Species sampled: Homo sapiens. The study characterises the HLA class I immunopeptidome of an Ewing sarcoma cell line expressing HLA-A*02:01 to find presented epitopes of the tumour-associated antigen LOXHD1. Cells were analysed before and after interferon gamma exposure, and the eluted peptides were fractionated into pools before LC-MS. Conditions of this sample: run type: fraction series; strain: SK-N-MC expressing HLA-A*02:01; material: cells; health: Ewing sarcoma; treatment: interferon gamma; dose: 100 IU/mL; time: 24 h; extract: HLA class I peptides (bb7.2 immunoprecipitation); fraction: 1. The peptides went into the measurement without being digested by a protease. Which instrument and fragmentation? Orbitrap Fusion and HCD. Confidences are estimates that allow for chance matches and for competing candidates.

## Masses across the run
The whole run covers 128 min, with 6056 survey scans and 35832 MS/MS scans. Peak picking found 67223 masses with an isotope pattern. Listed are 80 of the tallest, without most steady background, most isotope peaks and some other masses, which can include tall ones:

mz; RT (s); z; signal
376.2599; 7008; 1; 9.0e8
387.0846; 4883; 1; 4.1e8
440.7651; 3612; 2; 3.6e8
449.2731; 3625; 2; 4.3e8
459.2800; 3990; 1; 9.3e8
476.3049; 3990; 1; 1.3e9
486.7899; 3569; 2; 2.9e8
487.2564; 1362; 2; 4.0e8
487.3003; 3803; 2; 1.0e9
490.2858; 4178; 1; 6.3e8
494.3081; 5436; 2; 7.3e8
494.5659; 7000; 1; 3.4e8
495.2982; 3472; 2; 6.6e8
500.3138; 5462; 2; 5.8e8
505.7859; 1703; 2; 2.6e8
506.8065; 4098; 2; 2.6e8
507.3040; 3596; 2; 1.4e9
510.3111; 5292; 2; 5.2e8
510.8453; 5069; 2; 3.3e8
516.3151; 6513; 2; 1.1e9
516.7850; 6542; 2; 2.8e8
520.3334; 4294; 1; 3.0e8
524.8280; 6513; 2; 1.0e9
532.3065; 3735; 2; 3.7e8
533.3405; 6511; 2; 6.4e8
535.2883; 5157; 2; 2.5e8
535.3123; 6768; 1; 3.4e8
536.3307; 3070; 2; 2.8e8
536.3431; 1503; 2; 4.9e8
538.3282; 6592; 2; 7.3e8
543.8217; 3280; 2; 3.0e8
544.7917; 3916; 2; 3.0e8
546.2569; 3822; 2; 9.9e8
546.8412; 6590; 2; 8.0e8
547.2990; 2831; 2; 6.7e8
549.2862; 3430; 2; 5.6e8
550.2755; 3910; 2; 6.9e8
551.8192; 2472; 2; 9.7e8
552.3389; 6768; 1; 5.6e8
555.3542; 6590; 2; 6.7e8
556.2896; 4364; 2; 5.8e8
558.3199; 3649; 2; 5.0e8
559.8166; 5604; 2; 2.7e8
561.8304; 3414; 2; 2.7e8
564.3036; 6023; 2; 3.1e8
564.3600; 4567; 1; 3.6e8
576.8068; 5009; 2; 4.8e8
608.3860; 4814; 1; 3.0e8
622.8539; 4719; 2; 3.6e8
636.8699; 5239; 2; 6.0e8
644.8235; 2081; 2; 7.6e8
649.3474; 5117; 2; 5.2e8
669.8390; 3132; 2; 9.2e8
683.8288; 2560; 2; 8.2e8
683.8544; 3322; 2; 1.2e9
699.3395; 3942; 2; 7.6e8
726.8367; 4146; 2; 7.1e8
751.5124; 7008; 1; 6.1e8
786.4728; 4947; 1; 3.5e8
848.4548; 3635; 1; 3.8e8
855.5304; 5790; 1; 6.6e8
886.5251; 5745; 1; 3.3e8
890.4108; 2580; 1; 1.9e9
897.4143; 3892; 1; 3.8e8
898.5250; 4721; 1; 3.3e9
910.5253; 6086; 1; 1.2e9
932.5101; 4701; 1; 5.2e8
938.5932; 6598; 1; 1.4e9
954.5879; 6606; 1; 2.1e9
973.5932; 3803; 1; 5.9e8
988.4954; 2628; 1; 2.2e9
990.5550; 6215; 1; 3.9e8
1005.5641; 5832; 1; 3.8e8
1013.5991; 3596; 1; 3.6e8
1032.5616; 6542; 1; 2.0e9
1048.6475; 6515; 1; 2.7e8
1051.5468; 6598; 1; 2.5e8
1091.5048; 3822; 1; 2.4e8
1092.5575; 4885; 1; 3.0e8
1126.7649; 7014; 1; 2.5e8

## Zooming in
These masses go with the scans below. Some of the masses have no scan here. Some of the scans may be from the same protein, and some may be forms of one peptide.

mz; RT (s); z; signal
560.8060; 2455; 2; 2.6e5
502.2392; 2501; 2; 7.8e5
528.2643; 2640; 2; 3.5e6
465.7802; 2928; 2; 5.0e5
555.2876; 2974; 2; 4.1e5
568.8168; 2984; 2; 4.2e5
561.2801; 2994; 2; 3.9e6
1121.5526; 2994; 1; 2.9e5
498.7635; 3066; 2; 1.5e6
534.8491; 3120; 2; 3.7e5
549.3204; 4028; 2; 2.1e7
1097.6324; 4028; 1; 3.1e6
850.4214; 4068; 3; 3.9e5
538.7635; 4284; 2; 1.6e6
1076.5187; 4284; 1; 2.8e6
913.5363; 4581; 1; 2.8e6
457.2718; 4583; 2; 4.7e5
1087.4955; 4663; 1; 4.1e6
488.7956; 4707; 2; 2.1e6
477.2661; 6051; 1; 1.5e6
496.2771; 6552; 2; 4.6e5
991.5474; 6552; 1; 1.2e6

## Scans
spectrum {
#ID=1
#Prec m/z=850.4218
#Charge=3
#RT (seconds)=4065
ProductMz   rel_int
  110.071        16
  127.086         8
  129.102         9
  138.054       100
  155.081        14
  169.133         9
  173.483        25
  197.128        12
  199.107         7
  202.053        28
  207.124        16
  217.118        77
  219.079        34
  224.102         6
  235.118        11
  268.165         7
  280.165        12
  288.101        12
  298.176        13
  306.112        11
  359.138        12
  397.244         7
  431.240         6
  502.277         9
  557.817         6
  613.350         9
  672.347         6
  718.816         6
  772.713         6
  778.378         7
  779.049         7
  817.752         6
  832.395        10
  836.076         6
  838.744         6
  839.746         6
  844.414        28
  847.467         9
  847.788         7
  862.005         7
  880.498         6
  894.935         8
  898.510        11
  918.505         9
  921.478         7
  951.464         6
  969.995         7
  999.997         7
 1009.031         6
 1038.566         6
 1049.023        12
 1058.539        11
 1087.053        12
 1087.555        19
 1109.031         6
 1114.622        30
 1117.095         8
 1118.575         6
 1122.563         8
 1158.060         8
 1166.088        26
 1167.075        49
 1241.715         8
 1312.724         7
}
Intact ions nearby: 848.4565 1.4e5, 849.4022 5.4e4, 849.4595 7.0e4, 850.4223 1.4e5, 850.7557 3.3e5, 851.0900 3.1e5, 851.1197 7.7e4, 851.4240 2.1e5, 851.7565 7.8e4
Top candidate: no confident match

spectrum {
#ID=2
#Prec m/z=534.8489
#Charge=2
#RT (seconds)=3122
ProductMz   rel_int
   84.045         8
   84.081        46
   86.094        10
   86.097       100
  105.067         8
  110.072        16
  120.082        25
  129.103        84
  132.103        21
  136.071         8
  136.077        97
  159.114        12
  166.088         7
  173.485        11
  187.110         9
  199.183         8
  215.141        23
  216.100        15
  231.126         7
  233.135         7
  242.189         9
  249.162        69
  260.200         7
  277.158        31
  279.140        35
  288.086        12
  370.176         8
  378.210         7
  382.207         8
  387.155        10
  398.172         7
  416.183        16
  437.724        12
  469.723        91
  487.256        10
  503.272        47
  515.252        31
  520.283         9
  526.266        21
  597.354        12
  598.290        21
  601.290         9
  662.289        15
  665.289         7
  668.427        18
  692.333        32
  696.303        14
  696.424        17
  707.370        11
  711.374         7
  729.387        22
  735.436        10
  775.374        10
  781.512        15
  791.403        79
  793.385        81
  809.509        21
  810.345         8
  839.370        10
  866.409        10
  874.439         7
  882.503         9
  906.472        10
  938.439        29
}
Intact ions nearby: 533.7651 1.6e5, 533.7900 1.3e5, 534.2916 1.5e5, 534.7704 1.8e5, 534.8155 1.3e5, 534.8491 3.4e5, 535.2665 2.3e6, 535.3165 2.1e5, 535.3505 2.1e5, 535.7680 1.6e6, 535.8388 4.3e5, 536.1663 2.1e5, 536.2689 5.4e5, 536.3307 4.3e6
Top candidate: RLQAQVLKL
How sure: toss-up, 55%
Next best: none
Source protein: Huntingtin-associated protein 1 (HAP1, P54257), if the peptide is right
Assigned peaks: 84.045: imm(Q-NH3), 84.081: imm(K-NH3), 86.097: imm(L/I), 132.103: y1, 242.189: y2-H2O, 260.200: y2, 597.354: b5, 668.427: a6, 696.424: b6, 781.512: a7, 809.509: b7
Probable second peptide in the scan: YLKDGDVM(ox)L, charge 2, m/z 535.27; its peaks: 277.158: b2, 279.140: y2, 378.210: y3, 520.283: b4, 665.289: y6, 692.333: b6, 791.403: b7, 793.385: y7, 906.472: y8, 938.439: b8

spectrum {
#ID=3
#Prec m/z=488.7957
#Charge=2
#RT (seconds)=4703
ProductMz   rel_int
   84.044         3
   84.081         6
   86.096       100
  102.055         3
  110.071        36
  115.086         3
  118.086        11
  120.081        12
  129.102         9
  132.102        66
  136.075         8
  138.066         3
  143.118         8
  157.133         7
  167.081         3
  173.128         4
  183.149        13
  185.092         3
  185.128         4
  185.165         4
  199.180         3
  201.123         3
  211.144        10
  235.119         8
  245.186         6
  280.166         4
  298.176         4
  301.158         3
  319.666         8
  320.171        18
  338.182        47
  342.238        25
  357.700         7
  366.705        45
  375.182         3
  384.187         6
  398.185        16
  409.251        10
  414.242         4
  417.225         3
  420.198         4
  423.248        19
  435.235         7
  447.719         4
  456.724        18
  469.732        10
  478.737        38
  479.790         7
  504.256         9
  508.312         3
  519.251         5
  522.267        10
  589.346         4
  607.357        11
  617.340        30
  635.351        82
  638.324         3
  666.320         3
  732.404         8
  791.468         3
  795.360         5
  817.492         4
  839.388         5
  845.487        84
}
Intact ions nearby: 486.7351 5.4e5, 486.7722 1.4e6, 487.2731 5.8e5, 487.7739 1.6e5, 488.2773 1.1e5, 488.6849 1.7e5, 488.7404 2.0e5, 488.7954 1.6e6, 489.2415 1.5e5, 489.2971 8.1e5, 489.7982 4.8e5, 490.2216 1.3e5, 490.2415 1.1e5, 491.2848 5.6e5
Top candidate: SLHPSLPLL
How sure: near certain, 99%
Next best: none
Source protein: Telomerase Cajal body protein 1 (WRAP53, Q9BUR4)
Assigned peaks: 86.096: imm(L/I), 110.071: imm(H), 132.102: y1, 167.081: internal-PS-H2O, 173.128: a2, 183.149: internal-LP-CO, 185.092: internal-PS, 201.123: b2, 211.144: internal-LP, 235.119: internal-HP, 245.186: y2, 280.166: internal-PSL-H2O, 298.176: internal-PSL, 320.171: b3-H2O, 338.182: b3, 342.238: y3, 357.700: b7-H2O++, 366.705: b7++, 414.242: b8-H2O++, 417.225: b4-H2O, 423.248: b8++, 435.235: b4, 479.790: precursor-H2O++, 504.256: b5-H2O, 508.312: internal-PSLPL, 522.267: b5, 607.357: a6, 617.340: b6-H2O, 635.351: b6, 732.404: b7, 817.492: a8, 845.487: b8

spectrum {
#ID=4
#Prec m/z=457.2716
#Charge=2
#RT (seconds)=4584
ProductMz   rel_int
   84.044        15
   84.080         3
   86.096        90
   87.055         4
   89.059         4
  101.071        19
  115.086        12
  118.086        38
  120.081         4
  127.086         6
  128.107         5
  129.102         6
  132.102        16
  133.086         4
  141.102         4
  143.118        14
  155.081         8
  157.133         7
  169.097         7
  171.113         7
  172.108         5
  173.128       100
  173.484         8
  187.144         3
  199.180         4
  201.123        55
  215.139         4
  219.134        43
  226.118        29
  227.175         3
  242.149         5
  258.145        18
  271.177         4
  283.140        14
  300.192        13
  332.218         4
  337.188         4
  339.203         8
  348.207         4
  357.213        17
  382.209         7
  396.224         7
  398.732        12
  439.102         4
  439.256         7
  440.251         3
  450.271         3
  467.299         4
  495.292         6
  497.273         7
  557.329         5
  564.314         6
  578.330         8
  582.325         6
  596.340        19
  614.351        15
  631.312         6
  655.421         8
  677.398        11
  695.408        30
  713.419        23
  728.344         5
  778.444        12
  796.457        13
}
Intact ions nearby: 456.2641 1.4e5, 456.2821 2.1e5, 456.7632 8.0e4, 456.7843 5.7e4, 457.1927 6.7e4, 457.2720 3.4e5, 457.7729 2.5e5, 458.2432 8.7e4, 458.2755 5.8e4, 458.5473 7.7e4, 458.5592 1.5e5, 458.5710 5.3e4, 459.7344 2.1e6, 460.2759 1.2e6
Top candidate: SIVGPQLTV
How sure: near certain, 99%
Next best: none
Source protein: Vacuolar fusion protein CCZ1 homolog (CCZ1, P86791)
Assigned peaks: 84.044: imm(Q-NH3), 86.096: imm(L/I), 101.071: imm(Q), 118.086: y1, 127.086: internal-GP-CO, 155.081: internal-GP, 173.128: a2, 187.144: internal-LT-CO, 201.123: b2, 215.139: internal-LT, 219.134: y2, 226.118: internal-PQ, 242.149: internal-QL, 283.140: internal-GPQ, 300.192: b3, 332.218: y3, 339.203: b4-H2O, 357.213: b4, 382.209: internal-VGPQ, 396.224: internal-GPQL, 440.251: internal-PQLT, 557.329: y5, 564.314: b6-H2O, 582.325: b6, 596.340: y6-H2O, 614.351: y6, 677.398: b7-H2O, 695.408: b7, 713.419: y7, 778.444: b8-H2O, 796.457: b8

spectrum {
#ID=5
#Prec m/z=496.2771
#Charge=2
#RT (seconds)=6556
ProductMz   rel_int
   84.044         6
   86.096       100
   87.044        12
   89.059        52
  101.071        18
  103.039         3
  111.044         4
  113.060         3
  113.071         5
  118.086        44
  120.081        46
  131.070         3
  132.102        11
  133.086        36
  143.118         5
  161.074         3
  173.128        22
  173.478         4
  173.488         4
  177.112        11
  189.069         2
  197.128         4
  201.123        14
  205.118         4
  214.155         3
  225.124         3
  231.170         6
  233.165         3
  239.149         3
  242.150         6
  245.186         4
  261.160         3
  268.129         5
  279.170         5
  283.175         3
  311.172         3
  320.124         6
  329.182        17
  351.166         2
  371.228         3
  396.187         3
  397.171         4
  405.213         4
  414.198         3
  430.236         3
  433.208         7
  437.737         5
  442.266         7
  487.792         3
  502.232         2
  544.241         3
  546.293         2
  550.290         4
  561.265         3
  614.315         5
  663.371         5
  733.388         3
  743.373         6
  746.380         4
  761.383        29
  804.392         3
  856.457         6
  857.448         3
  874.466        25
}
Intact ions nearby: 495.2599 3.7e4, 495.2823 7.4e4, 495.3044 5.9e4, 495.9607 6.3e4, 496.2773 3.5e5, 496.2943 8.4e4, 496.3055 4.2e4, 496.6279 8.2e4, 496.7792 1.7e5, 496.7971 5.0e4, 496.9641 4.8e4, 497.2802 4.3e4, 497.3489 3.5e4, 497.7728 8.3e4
Top candidate: SLQIGDFLV
How sure: near certain, 99%
Next best: none
Source protein: Histidine--tRNA ligase, cytoplasmic (HARS1, P12081)
Assigned peaks: 84.044: imm(Q-NH3), 86.096: imm(L/I), 101.071: imm(Q), 118.086: y1, 120.081: imm(F), 173.128: a2, 201.123: b2, 214.155: internal-LQ-CO, 231.170: y2, 233.165: internal-FL-CO, 242.150: internal-LQ, 261.160: internal-FL, 311.172: b3-H2O, 320.124: internal-GDF, 329.182: b3, 414.198: internal-QIGD, 433.208: internal-IGDF, 442.266: b4, 550.290: y5, 614.315: b6, 663.371: y6, 733.388: a7, 743.373: b7-H2O, 761.383: b7, 856.457: b8-H2O, 857.448: b8-NH3, 874.466: b8

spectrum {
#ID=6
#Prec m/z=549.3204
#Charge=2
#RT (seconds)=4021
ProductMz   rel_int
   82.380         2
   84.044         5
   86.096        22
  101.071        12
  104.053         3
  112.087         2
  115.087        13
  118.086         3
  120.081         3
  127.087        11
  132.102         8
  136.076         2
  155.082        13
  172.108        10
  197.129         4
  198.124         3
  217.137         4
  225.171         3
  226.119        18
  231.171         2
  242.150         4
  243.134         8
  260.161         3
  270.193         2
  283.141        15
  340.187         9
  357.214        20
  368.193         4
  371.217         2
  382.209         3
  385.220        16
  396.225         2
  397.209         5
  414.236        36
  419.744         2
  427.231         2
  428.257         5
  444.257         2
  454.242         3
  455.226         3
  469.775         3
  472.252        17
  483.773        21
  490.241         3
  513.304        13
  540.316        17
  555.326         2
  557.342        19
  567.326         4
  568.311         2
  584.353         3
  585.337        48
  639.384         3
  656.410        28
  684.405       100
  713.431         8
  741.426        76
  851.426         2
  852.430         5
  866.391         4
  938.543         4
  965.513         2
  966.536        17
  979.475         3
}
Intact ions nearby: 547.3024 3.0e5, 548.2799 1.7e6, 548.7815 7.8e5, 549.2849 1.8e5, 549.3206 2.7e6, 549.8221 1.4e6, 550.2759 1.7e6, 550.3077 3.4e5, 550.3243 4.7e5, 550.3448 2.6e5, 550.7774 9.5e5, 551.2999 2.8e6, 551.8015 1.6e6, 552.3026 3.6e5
Top candidate: RLDSIVGPQL
How sure: near certain, 99%
Next best: none
Source protein: Vacuolar fusion protein CCZ1 homolog (CCZ1, P86791)
Assigned peaks: 84.044: imm(Q-NH3), 86.096: imm(L/I), 101.071: imm(Q), 112.087: imm(R-NH3), 127.087: internal-GP-CO, 132.102: y1, 155.082: internal-GP, 198.124: internal-PQ-CO, 226.119: internal-PQ, 242.150: y2-H2O, 243.134: y2-NH3, 260.161: y2, 270.193: b2, 283.141: internal-GPQ, 340.187: y3-NH3, 357.214: y3, 368.193: b3-NH3, 371.217: b7++, 382.209: internal-VGPQ, 385.220: b3, 396.225: y4-H2O, 397.209: y4-NH3, 414.236: y4, 419.744: b8++, 444.257: a4, 454.242: b4-H2O, 455.226: b4-NH3, 472.252: b4, 483.773: b9++, 513.304: y5, 540.316: precursor-H2O++, 557.342: a5, 567.326: b5-H2O, 568.311: b5-NH3, 585.337: b5, 656.410: a6, 684.405: b6, 713.431: a7, 741.426: b7, 938.543: a9, 966.536: b9

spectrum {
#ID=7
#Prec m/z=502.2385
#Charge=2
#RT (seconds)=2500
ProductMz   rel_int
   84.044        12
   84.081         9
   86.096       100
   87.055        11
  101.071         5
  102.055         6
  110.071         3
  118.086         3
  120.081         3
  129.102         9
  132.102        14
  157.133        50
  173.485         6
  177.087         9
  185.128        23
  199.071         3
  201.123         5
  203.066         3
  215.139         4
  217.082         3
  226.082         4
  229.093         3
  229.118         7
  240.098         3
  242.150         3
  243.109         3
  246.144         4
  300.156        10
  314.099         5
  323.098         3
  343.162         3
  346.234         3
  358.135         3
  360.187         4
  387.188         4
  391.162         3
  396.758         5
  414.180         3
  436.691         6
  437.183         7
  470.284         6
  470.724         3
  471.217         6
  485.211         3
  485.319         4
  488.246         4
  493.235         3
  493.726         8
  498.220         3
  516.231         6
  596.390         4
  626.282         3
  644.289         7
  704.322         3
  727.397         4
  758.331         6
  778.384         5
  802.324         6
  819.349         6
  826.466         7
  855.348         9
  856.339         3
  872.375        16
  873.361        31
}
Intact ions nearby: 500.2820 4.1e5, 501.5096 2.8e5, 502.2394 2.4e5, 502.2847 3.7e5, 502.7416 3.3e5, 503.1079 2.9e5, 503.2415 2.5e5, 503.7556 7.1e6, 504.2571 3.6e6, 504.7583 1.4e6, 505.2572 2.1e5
Top candidate: ALDSEQNNI
How sure: near certain, 99%
Next best: none
Source protein: Transcription elongation factor SPT5 (SUPT5H, O00267)
Assigned peaks: 84.044: imm(E-H2O), 86.096: imm(L/I), 87.055: imm(N), 101.071: imm(Q), 102.055: imm(E), 132.102: y1, 157.133: a2, 185.128: b2, 199.071: internal-SE-H2O, 203.066: internal-DS, 217.082: internal-SE, 229.093: internal-NN, 229.118: y2-NH3, 243.109: internal-QN, 246.144: y2, 300.156: b3, 343.162: y3-NH3, 360.187: y3, 387.188: b4, 471.217: y4-NH3, 488.246: y4, 493.235: precursor-H2O++, 493.726: precursor-NH3++, 498.220: b5-H2O, 516.231: b5, 626.282: b6-H2O, 644.289: b6, 704.322: y6, 758.331: b7, 802.324: y7-NH3, 819.349: y7, 855.348: b8-NH3, 872.375: b8

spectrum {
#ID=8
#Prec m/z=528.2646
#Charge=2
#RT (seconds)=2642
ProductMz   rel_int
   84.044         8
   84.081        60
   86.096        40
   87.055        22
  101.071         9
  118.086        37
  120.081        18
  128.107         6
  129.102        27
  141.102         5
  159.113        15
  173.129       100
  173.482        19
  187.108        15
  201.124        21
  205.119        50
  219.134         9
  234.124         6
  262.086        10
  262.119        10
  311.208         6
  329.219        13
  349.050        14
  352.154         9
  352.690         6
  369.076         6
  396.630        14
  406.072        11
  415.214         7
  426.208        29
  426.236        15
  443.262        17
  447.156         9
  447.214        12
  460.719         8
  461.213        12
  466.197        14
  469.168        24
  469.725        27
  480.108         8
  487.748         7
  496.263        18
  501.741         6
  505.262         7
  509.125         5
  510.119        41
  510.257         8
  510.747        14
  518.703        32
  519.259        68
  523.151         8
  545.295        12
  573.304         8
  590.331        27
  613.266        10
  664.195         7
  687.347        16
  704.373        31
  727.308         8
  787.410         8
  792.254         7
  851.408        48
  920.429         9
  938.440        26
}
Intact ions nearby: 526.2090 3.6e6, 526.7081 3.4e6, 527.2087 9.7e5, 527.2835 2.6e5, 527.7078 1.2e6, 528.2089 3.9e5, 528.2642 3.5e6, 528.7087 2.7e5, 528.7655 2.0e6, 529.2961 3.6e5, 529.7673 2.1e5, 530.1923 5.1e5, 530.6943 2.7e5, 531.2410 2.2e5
Top candidate: KSLNFNM(ox)SV
How sure: near certain, 99%
Next best: none
Source protein: Serine-threonine kinase receptor-associated protein (STRAP, Q9Y3F4)
Assigned peaks: 84.081: imm(K-NH3), 86.096: imm(L/I), 87.055: imm(N), 118.086: y1, 120.081: imm(F), 173.129: internal-SL-CO, 187.108: y2-H2O, 201.124: internal-SL, 205.119: y2, 234.124: internal-NF-CO, 262.086: internal-NM(ox), 262.119: internal-NF, 311.208: b3-H2O, 329.219: b3, 352.154: y3, 352.690: b6++, 426.208: b7++, 426.236: b4-NH3, 443.262: b4, 460.719: b8-H2O++, 461.213: b8-NH3++, 466.197: y4, 469.725: b8++, 496.263: precursor-CH4SO++, 519.259: precursor-H2O++, 573.304: b5-NH3, 590.331: b5, 613.266: y5, 687.347: b6-NH3, 704.373: b6, 727.308: y6, 787.410: b7-CH4SO, 851.408: b7, 920.429: b8-H2O, 938.440: b8

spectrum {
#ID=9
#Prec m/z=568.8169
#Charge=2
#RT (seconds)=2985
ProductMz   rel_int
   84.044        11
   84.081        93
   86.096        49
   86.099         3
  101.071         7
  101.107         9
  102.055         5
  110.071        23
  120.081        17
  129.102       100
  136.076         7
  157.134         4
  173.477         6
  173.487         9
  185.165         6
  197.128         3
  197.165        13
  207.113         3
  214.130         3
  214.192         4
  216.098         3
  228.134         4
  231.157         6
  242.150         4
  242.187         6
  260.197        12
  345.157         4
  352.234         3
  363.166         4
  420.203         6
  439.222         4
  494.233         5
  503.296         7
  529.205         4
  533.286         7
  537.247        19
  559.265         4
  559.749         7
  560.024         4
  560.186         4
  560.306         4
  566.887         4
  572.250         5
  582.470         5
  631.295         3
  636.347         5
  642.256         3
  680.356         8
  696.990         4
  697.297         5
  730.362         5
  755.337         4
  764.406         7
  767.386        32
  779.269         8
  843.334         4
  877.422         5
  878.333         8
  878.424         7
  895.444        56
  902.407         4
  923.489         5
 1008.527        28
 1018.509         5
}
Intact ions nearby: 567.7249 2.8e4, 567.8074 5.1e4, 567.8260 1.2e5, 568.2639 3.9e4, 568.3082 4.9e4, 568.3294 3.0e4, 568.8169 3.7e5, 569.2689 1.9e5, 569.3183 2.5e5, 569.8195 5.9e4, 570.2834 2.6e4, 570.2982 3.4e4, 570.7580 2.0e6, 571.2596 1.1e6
Top candidate: KIQSFINRM
How sure: near certain, 99%
Next best: none
Source protein: Vacuolar fusion protein CCZ1 homolog (CCZ1, P86791)
Assigned peaks: 84.044: imm(Q-NH3), 84.081: imm(K-NH3), 86.096: imm(L/I), 101.071: imm(Q), 101.107: a1, 120.081: imm(F), 214.192: a2, 242.187: b2, 345.157: internal-QSF-H2O, 352.234: b3-H2O, 363.166: internal-QSF, 420.203: y3, 439.222: y7-H2O++, 533.286: y4, 560.306: precursor-NH3++, 680.356: y5, 767.386: y6, 878.424: y7-NH3, 895.444: y7, 1008.527: y8

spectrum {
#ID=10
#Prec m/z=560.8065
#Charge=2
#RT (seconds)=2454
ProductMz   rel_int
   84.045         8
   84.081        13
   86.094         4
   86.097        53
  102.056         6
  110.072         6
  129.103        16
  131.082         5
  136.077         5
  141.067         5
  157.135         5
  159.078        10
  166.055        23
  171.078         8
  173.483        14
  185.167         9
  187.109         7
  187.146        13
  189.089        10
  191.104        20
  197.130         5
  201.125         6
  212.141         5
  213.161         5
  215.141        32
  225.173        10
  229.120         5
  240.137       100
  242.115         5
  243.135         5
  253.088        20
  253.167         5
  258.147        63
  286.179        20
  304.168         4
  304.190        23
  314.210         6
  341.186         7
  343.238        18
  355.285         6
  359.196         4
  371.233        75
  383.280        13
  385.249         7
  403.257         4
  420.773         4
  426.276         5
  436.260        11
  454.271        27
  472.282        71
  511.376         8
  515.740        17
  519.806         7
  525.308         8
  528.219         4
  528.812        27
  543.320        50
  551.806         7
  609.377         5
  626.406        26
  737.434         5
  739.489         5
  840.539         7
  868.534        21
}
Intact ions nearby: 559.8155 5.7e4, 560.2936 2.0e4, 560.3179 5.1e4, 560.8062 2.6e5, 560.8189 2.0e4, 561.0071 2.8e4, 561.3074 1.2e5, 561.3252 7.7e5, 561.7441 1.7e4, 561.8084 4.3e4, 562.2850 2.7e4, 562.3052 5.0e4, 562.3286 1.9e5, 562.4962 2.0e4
Top candidate: RLIKDLESM(ox)
How sure: near certain, 99%
Next best: none
Source protein: EF-hand domain-containing protein D1 (EFHD1, Q9BUP0)
Assigned peaks: 84.045: imm(E-H2O), 84.081: imm(K-NH3), 86.097: imm(L/I), 102.056: imm(E), 166.055: y1, 189.089: y2-CH4SO, 253.088: y2, 253.167: b2-NH3, 355.285: a3, 383.280: b3, 511.376: b4, 528.812: precursor-CH4SO++, 551.806: precursor-H2O++, 609.377: b5-NH3, 626.406: b5, 739.489: b6, 840.539: a7, 868.534: b7

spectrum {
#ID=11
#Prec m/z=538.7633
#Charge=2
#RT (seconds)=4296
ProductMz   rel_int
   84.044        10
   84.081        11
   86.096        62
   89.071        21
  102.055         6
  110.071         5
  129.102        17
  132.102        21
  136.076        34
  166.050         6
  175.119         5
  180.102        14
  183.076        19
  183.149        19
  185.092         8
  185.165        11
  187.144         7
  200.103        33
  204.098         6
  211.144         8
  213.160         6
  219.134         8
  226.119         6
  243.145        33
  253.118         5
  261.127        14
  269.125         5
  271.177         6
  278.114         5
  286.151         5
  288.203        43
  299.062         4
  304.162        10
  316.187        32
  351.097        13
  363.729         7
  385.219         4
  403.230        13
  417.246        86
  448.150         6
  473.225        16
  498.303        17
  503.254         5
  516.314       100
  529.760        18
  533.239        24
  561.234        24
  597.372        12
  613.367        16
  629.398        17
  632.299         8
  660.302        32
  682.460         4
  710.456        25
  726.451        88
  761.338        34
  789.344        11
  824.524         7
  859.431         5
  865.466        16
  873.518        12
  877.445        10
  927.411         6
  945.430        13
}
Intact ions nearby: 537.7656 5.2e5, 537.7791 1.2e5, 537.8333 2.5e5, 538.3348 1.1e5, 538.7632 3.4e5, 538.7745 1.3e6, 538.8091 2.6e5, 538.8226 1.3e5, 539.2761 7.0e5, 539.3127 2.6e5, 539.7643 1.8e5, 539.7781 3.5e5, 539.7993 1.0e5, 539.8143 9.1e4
Top candidate: IM(ox)LEEEPSI
How sure: near certain, 99%
Next best: none
Source protein: WD repeat and coiled-coil-containing protein (WDCP, Q9H6R7)
Assigned peaks: 84.044: imm(E-H2O), 86.096: imm(L/I), 102.055: imm(E), 132.102: y1, 219.134: y2, 261.127: b2, 316.187: y3, 503.254: b4, 529.760: precursor-H2O++, 632.299: b5, 761.338: b6, 927.411: b8-H2O, 945.430: b8

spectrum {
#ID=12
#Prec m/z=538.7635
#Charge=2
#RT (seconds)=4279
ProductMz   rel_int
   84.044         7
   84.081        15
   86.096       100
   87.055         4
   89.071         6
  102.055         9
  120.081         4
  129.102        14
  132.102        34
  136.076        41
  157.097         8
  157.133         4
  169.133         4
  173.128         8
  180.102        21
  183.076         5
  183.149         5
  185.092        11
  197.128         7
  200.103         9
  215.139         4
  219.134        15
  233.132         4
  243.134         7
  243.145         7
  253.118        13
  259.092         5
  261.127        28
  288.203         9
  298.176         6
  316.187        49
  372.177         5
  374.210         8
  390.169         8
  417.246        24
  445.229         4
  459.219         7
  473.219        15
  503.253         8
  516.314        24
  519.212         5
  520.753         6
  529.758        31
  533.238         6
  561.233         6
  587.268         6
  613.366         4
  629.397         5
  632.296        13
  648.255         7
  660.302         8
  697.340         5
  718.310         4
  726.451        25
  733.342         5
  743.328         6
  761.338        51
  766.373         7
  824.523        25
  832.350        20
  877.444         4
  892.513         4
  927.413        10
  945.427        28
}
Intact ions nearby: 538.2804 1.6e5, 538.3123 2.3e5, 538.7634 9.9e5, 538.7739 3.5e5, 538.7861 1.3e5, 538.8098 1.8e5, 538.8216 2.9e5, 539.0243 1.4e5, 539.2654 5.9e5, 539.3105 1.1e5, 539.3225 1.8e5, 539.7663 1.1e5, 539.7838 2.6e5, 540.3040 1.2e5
Same precursor as scan 11 and at about the same time. Recurring here: that scan's b2, b4, b5, b6, b8, y1, y2 and y3.
Top candidate: IM(ox)LEEEPSI
How sure: near certain, 99%
Next best: none
Source protein: WD repeat and coiled-coil-containing protein (WDCP, Q9H6R7)
Assigned peaks: 84.044: imm(E-H2O), 86.096: imm(L/I), 102.055: imm(E), 132.102: y1, 157.097: internal-PS-CO, 185.092: internal-PS, 197.128: b2-CH4SO, 215.139: internal-LE-CO, 219.134: y2, 233.132: a2, 243.134: internal-LE, 259.092: internal-EE, 261.127: b2, 298.176: y3-H2O, 316.187: y3, 372.177: internal-LEE, 374.210: b3, 390.169: internal-M(ox)LE, 445.229: y4, 503.253: b4, 519.212: internal-M(ox)LEE, 529.758: precursor-H2O++, 632.296: b5, 697.340: b6-CH4SO, 733.342: a6, 743.328: b6-H2O, 761.338: b6, 927.413: b8-H2O, 945.427: b8

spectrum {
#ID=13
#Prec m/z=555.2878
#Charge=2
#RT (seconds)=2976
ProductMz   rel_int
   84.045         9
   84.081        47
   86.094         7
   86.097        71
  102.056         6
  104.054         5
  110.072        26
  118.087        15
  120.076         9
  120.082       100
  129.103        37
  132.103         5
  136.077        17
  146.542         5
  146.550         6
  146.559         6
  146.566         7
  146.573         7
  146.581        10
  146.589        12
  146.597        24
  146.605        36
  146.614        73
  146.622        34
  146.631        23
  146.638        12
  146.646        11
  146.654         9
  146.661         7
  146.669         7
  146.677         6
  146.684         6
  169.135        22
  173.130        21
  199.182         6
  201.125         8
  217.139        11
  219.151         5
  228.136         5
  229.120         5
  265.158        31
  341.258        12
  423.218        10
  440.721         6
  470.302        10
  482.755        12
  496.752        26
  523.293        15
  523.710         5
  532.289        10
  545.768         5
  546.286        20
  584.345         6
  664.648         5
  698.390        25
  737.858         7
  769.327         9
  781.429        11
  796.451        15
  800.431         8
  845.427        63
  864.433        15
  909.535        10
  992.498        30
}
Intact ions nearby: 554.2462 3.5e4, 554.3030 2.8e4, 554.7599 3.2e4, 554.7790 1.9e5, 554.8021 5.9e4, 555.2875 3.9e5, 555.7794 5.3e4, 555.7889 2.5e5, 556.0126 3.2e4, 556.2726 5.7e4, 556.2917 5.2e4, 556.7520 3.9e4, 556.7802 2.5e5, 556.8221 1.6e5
Top candidate: KLVENGGM(ox)FV
How sure: near certain, 99%
Next best: none
Source protein: Transcription elongation factor SPT5 (SUPT5H, O00267)
Assigned peaks: 84.045: imm(E-H2O), 84.081: imm(K-NH3), 86.097: imm(L/I), 102.056: imm(E), 104.054: imm(M), 118.087: y1, 120.082: imm(F), 265.158: y2, 341.258: b3, 423.218: b8++, 470.302: b4, 496.752: b9++, 523.293: precursor-CH4SO++, 546.286: precursor-H2O++, 584.345: b5, 698.390: b7, 769.327: y7, 781.429: b8-CH4SO, 845.427: b8, 992.498: b9

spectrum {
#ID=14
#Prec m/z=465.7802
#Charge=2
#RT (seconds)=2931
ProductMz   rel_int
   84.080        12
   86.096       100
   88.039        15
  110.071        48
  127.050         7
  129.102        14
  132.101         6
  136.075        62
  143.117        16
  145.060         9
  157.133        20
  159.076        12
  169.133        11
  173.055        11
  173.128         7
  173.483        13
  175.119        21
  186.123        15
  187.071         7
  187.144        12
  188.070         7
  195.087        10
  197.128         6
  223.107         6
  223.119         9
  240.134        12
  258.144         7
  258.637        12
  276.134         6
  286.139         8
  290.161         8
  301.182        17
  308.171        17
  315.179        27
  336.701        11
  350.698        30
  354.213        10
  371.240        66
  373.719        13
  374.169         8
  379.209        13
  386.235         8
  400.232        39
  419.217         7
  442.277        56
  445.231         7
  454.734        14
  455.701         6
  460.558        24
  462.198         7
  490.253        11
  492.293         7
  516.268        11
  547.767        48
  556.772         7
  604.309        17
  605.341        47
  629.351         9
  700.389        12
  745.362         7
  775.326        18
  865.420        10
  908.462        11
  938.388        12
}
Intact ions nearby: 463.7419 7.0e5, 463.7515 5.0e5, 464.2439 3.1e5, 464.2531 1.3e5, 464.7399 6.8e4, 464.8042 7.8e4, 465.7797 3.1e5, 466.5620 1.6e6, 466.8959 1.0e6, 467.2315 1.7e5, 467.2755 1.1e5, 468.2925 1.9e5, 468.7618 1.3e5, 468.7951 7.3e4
Top candidate: LGHAIHGLL
How sure: long shot, 35%
Next best: ALHGLHAVL (long shot, 30%)
Assigned peaks (first sequence): 86.096: imm(L/I), 110.071: imm(H), 132.101: y1, 143.117: a2, 290.161: b3-H2O, 308.171: b3, 315.179: b6++, 379.209: b4, 400.232: b8++, 492.293: b5, 629.351: b6

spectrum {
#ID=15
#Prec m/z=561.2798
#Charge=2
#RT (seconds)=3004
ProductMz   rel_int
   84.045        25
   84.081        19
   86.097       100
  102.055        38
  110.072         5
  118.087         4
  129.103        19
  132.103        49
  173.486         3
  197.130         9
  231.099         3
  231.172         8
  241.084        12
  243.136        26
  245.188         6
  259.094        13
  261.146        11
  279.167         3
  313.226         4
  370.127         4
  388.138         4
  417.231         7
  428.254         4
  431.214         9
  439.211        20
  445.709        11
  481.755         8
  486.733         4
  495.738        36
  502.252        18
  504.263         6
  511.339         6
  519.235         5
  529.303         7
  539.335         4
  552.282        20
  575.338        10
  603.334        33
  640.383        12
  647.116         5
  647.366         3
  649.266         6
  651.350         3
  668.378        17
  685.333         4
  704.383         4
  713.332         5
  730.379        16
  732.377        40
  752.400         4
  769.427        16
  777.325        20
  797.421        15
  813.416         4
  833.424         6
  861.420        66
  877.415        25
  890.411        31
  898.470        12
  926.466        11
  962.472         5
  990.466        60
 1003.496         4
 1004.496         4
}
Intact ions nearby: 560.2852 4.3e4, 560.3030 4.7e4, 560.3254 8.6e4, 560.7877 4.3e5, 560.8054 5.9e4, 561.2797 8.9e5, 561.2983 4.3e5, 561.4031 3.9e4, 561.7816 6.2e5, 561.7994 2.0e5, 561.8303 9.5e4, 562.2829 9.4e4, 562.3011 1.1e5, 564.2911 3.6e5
Top candidate: RLM(ox)SVEEEL
How sure: near certain, 99%
Next best: none
Source protein: Disabled homolog 2-interacting protein (DAB2IP, Q5VWQ8)
Assigned peaks: 84.045: imm(E-H2O), 86.097: imm(L/I), 102.055: imm(E), 132.103: y1, 231.099: internal-EE-CO, 241.084: internal-EE-H2O, 243.136: y2-H2O, 259.094: internal-EE, 261.146: y2, 370.127: internal-EEE-H2O, 388.138: internal-EEE, 417.231: b3, 431.214: b7++, 486.733: b8-H2O++, 495.738: b8++, 504.263: b4, 519.235: y4, 539.335: b5-CH4SO, 552.282: precursor-H2O++, 575.338: a5, 603.334: b5, 668.378: b6-CH4SO, 704.383: a6, 732.377: b6, 797.421: b7-CH4SO, 833.424: a7, 861.420: b7, 926.466: b8-CH4SO, 962.472: a8, 990.466: b8
Probable second peptide in the scan: KIADTSNM(ox)LL, charge 2, m/z 561.30; its peaks: 245.188: y2, 313.226: b3, 428.254: b4, 529.303: b5, 730.379: b7, 877.415: b8

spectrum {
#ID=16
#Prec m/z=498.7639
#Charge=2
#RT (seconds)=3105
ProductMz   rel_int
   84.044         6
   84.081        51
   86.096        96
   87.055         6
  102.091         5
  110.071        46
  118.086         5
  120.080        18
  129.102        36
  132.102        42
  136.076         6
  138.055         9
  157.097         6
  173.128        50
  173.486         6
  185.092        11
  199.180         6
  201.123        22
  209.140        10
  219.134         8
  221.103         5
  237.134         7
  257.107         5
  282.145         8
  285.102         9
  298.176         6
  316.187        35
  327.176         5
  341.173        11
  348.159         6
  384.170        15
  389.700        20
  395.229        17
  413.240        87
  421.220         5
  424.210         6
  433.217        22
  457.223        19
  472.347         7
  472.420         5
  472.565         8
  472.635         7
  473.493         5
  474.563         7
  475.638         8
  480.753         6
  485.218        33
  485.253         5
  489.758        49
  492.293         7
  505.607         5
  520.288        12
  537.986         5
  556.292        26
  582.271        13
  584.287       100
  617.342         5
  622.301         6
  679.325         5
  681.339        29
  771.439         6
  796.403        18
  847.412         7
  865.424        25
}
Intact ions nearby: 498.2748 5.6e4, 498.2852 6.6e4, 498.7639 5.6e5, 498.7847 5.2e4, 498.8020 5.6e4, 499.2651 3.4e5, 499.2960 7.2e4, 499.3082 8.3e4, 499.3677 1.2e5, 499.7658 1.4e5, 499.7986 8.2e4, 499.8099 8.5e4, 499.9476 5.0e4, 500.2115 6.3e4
Top candidate: SLM(ox)HVPPSL
How sure: near certain, 99%
Next best: none
Source protein: TIP41-like protein (TIPRL, O75663)
Assigned peaks: 86.096: imm(L/I), 110.071: imm(H), 132.102: y1, 157.097: internal-PS-CO, 173.128: a2, 185.092: internal-PS, 201.123: b2, 209.140: internal-HV-CO, 219.134: y2, 237.134: internal-HV, 257.107: internal-M(ox)H-CO, 282.145: internal-PPS, 285.102: internal-M(ox)H, 298.176: y3-H2O, 316.187: y3, 341.173: b6++, 348.159: b3, 384.170: internal-M(ox)HV, 389.700: b7++, 395.229: y4-H2O, 413.240: y4, 421.220: b4-CH4SO, 424.210: b8-H2O++, 433.217: b8++, 457.223: a4, 485.218: b4, 489.758: precursor-H2O++, 520.288: b5-CH4SO, 556.292: a5, 584.287: b5, 617.342: b6-CH4SO, 681.339: b6, 796.403: y7, 847.412: b8-H2O, 865.424: b8

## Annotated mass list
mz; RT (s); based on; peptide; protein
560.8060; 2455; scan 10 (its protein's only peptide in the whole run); RLIKDLESM(ox); EFHD1 (rests on one peptide)
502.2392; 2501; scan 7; ALDSEQNNI; SUPT5H
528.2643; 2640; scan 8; KSLNFNM(ox)SV; STRAP
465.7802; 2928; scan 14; LGHAIHGLL (only a guess); -
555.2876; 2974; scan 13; KLVENGGM(ox)FV; SUPT5H
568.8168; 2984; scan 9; KIQSFINRM; CCZ1
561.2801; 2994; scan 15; RLM(ox)SVEEEL; DAB2IP
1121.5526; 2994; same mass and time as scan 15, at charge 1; RLM(ox)SVEEEL; DAB2IP
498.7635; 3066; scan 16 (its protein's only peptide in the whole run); SLM(ox)HVPPSL; TIPRL (rests on one peptide)
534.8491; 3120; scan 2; RLQAQVLKL (uncertain); HAP1, if the peptide is right
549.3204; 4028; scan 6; RLDSIVGPQL; CCZ1
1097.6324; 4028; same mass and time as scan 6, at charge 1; RLDSIVGPQL; CCZ1
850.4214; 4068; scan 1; unknown; -
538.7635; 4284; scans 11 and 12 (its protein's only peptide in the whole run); IM(ox)LEEEPSI; WDCP (rests on one peptide)
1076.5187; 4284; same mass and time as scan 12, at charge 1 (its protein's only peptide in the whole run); IM(ox)LEEEPSI; WDCP (rests on one peptide)
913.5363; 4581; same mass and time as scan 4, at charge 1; SIVGPQLTV; CCZ1
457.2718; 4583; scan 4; SIVGPQLTV; CCZ1
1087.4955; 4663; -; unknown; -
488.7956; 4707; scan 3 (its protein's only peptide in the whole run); SLHPSLPLL; WRAP53 (rests on one peptide)
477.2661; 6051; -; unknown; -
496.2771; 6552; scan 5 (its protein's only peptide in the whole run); SLQIGDFLV; HARS1 (rests on one peptide)
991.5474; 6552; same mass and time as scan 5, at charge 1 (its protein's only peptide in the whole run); SLQIGDFLV; HARS1 (rests on one peptide)

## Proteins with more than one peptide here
- Scans 4, 6 and 9: 3 peptides of Vacuolar fusion protein CCZ1 homolog (CCZ1, P86791). These scans cover residues 205-213 and 341-352 of its 482 residues.
- Scans 7 and 13: 2 peptides of Transcription elongation factor SPT5 (SUPT5H, O00267). These scans cover residues 586-594 and 628-637 of its 1087 residues.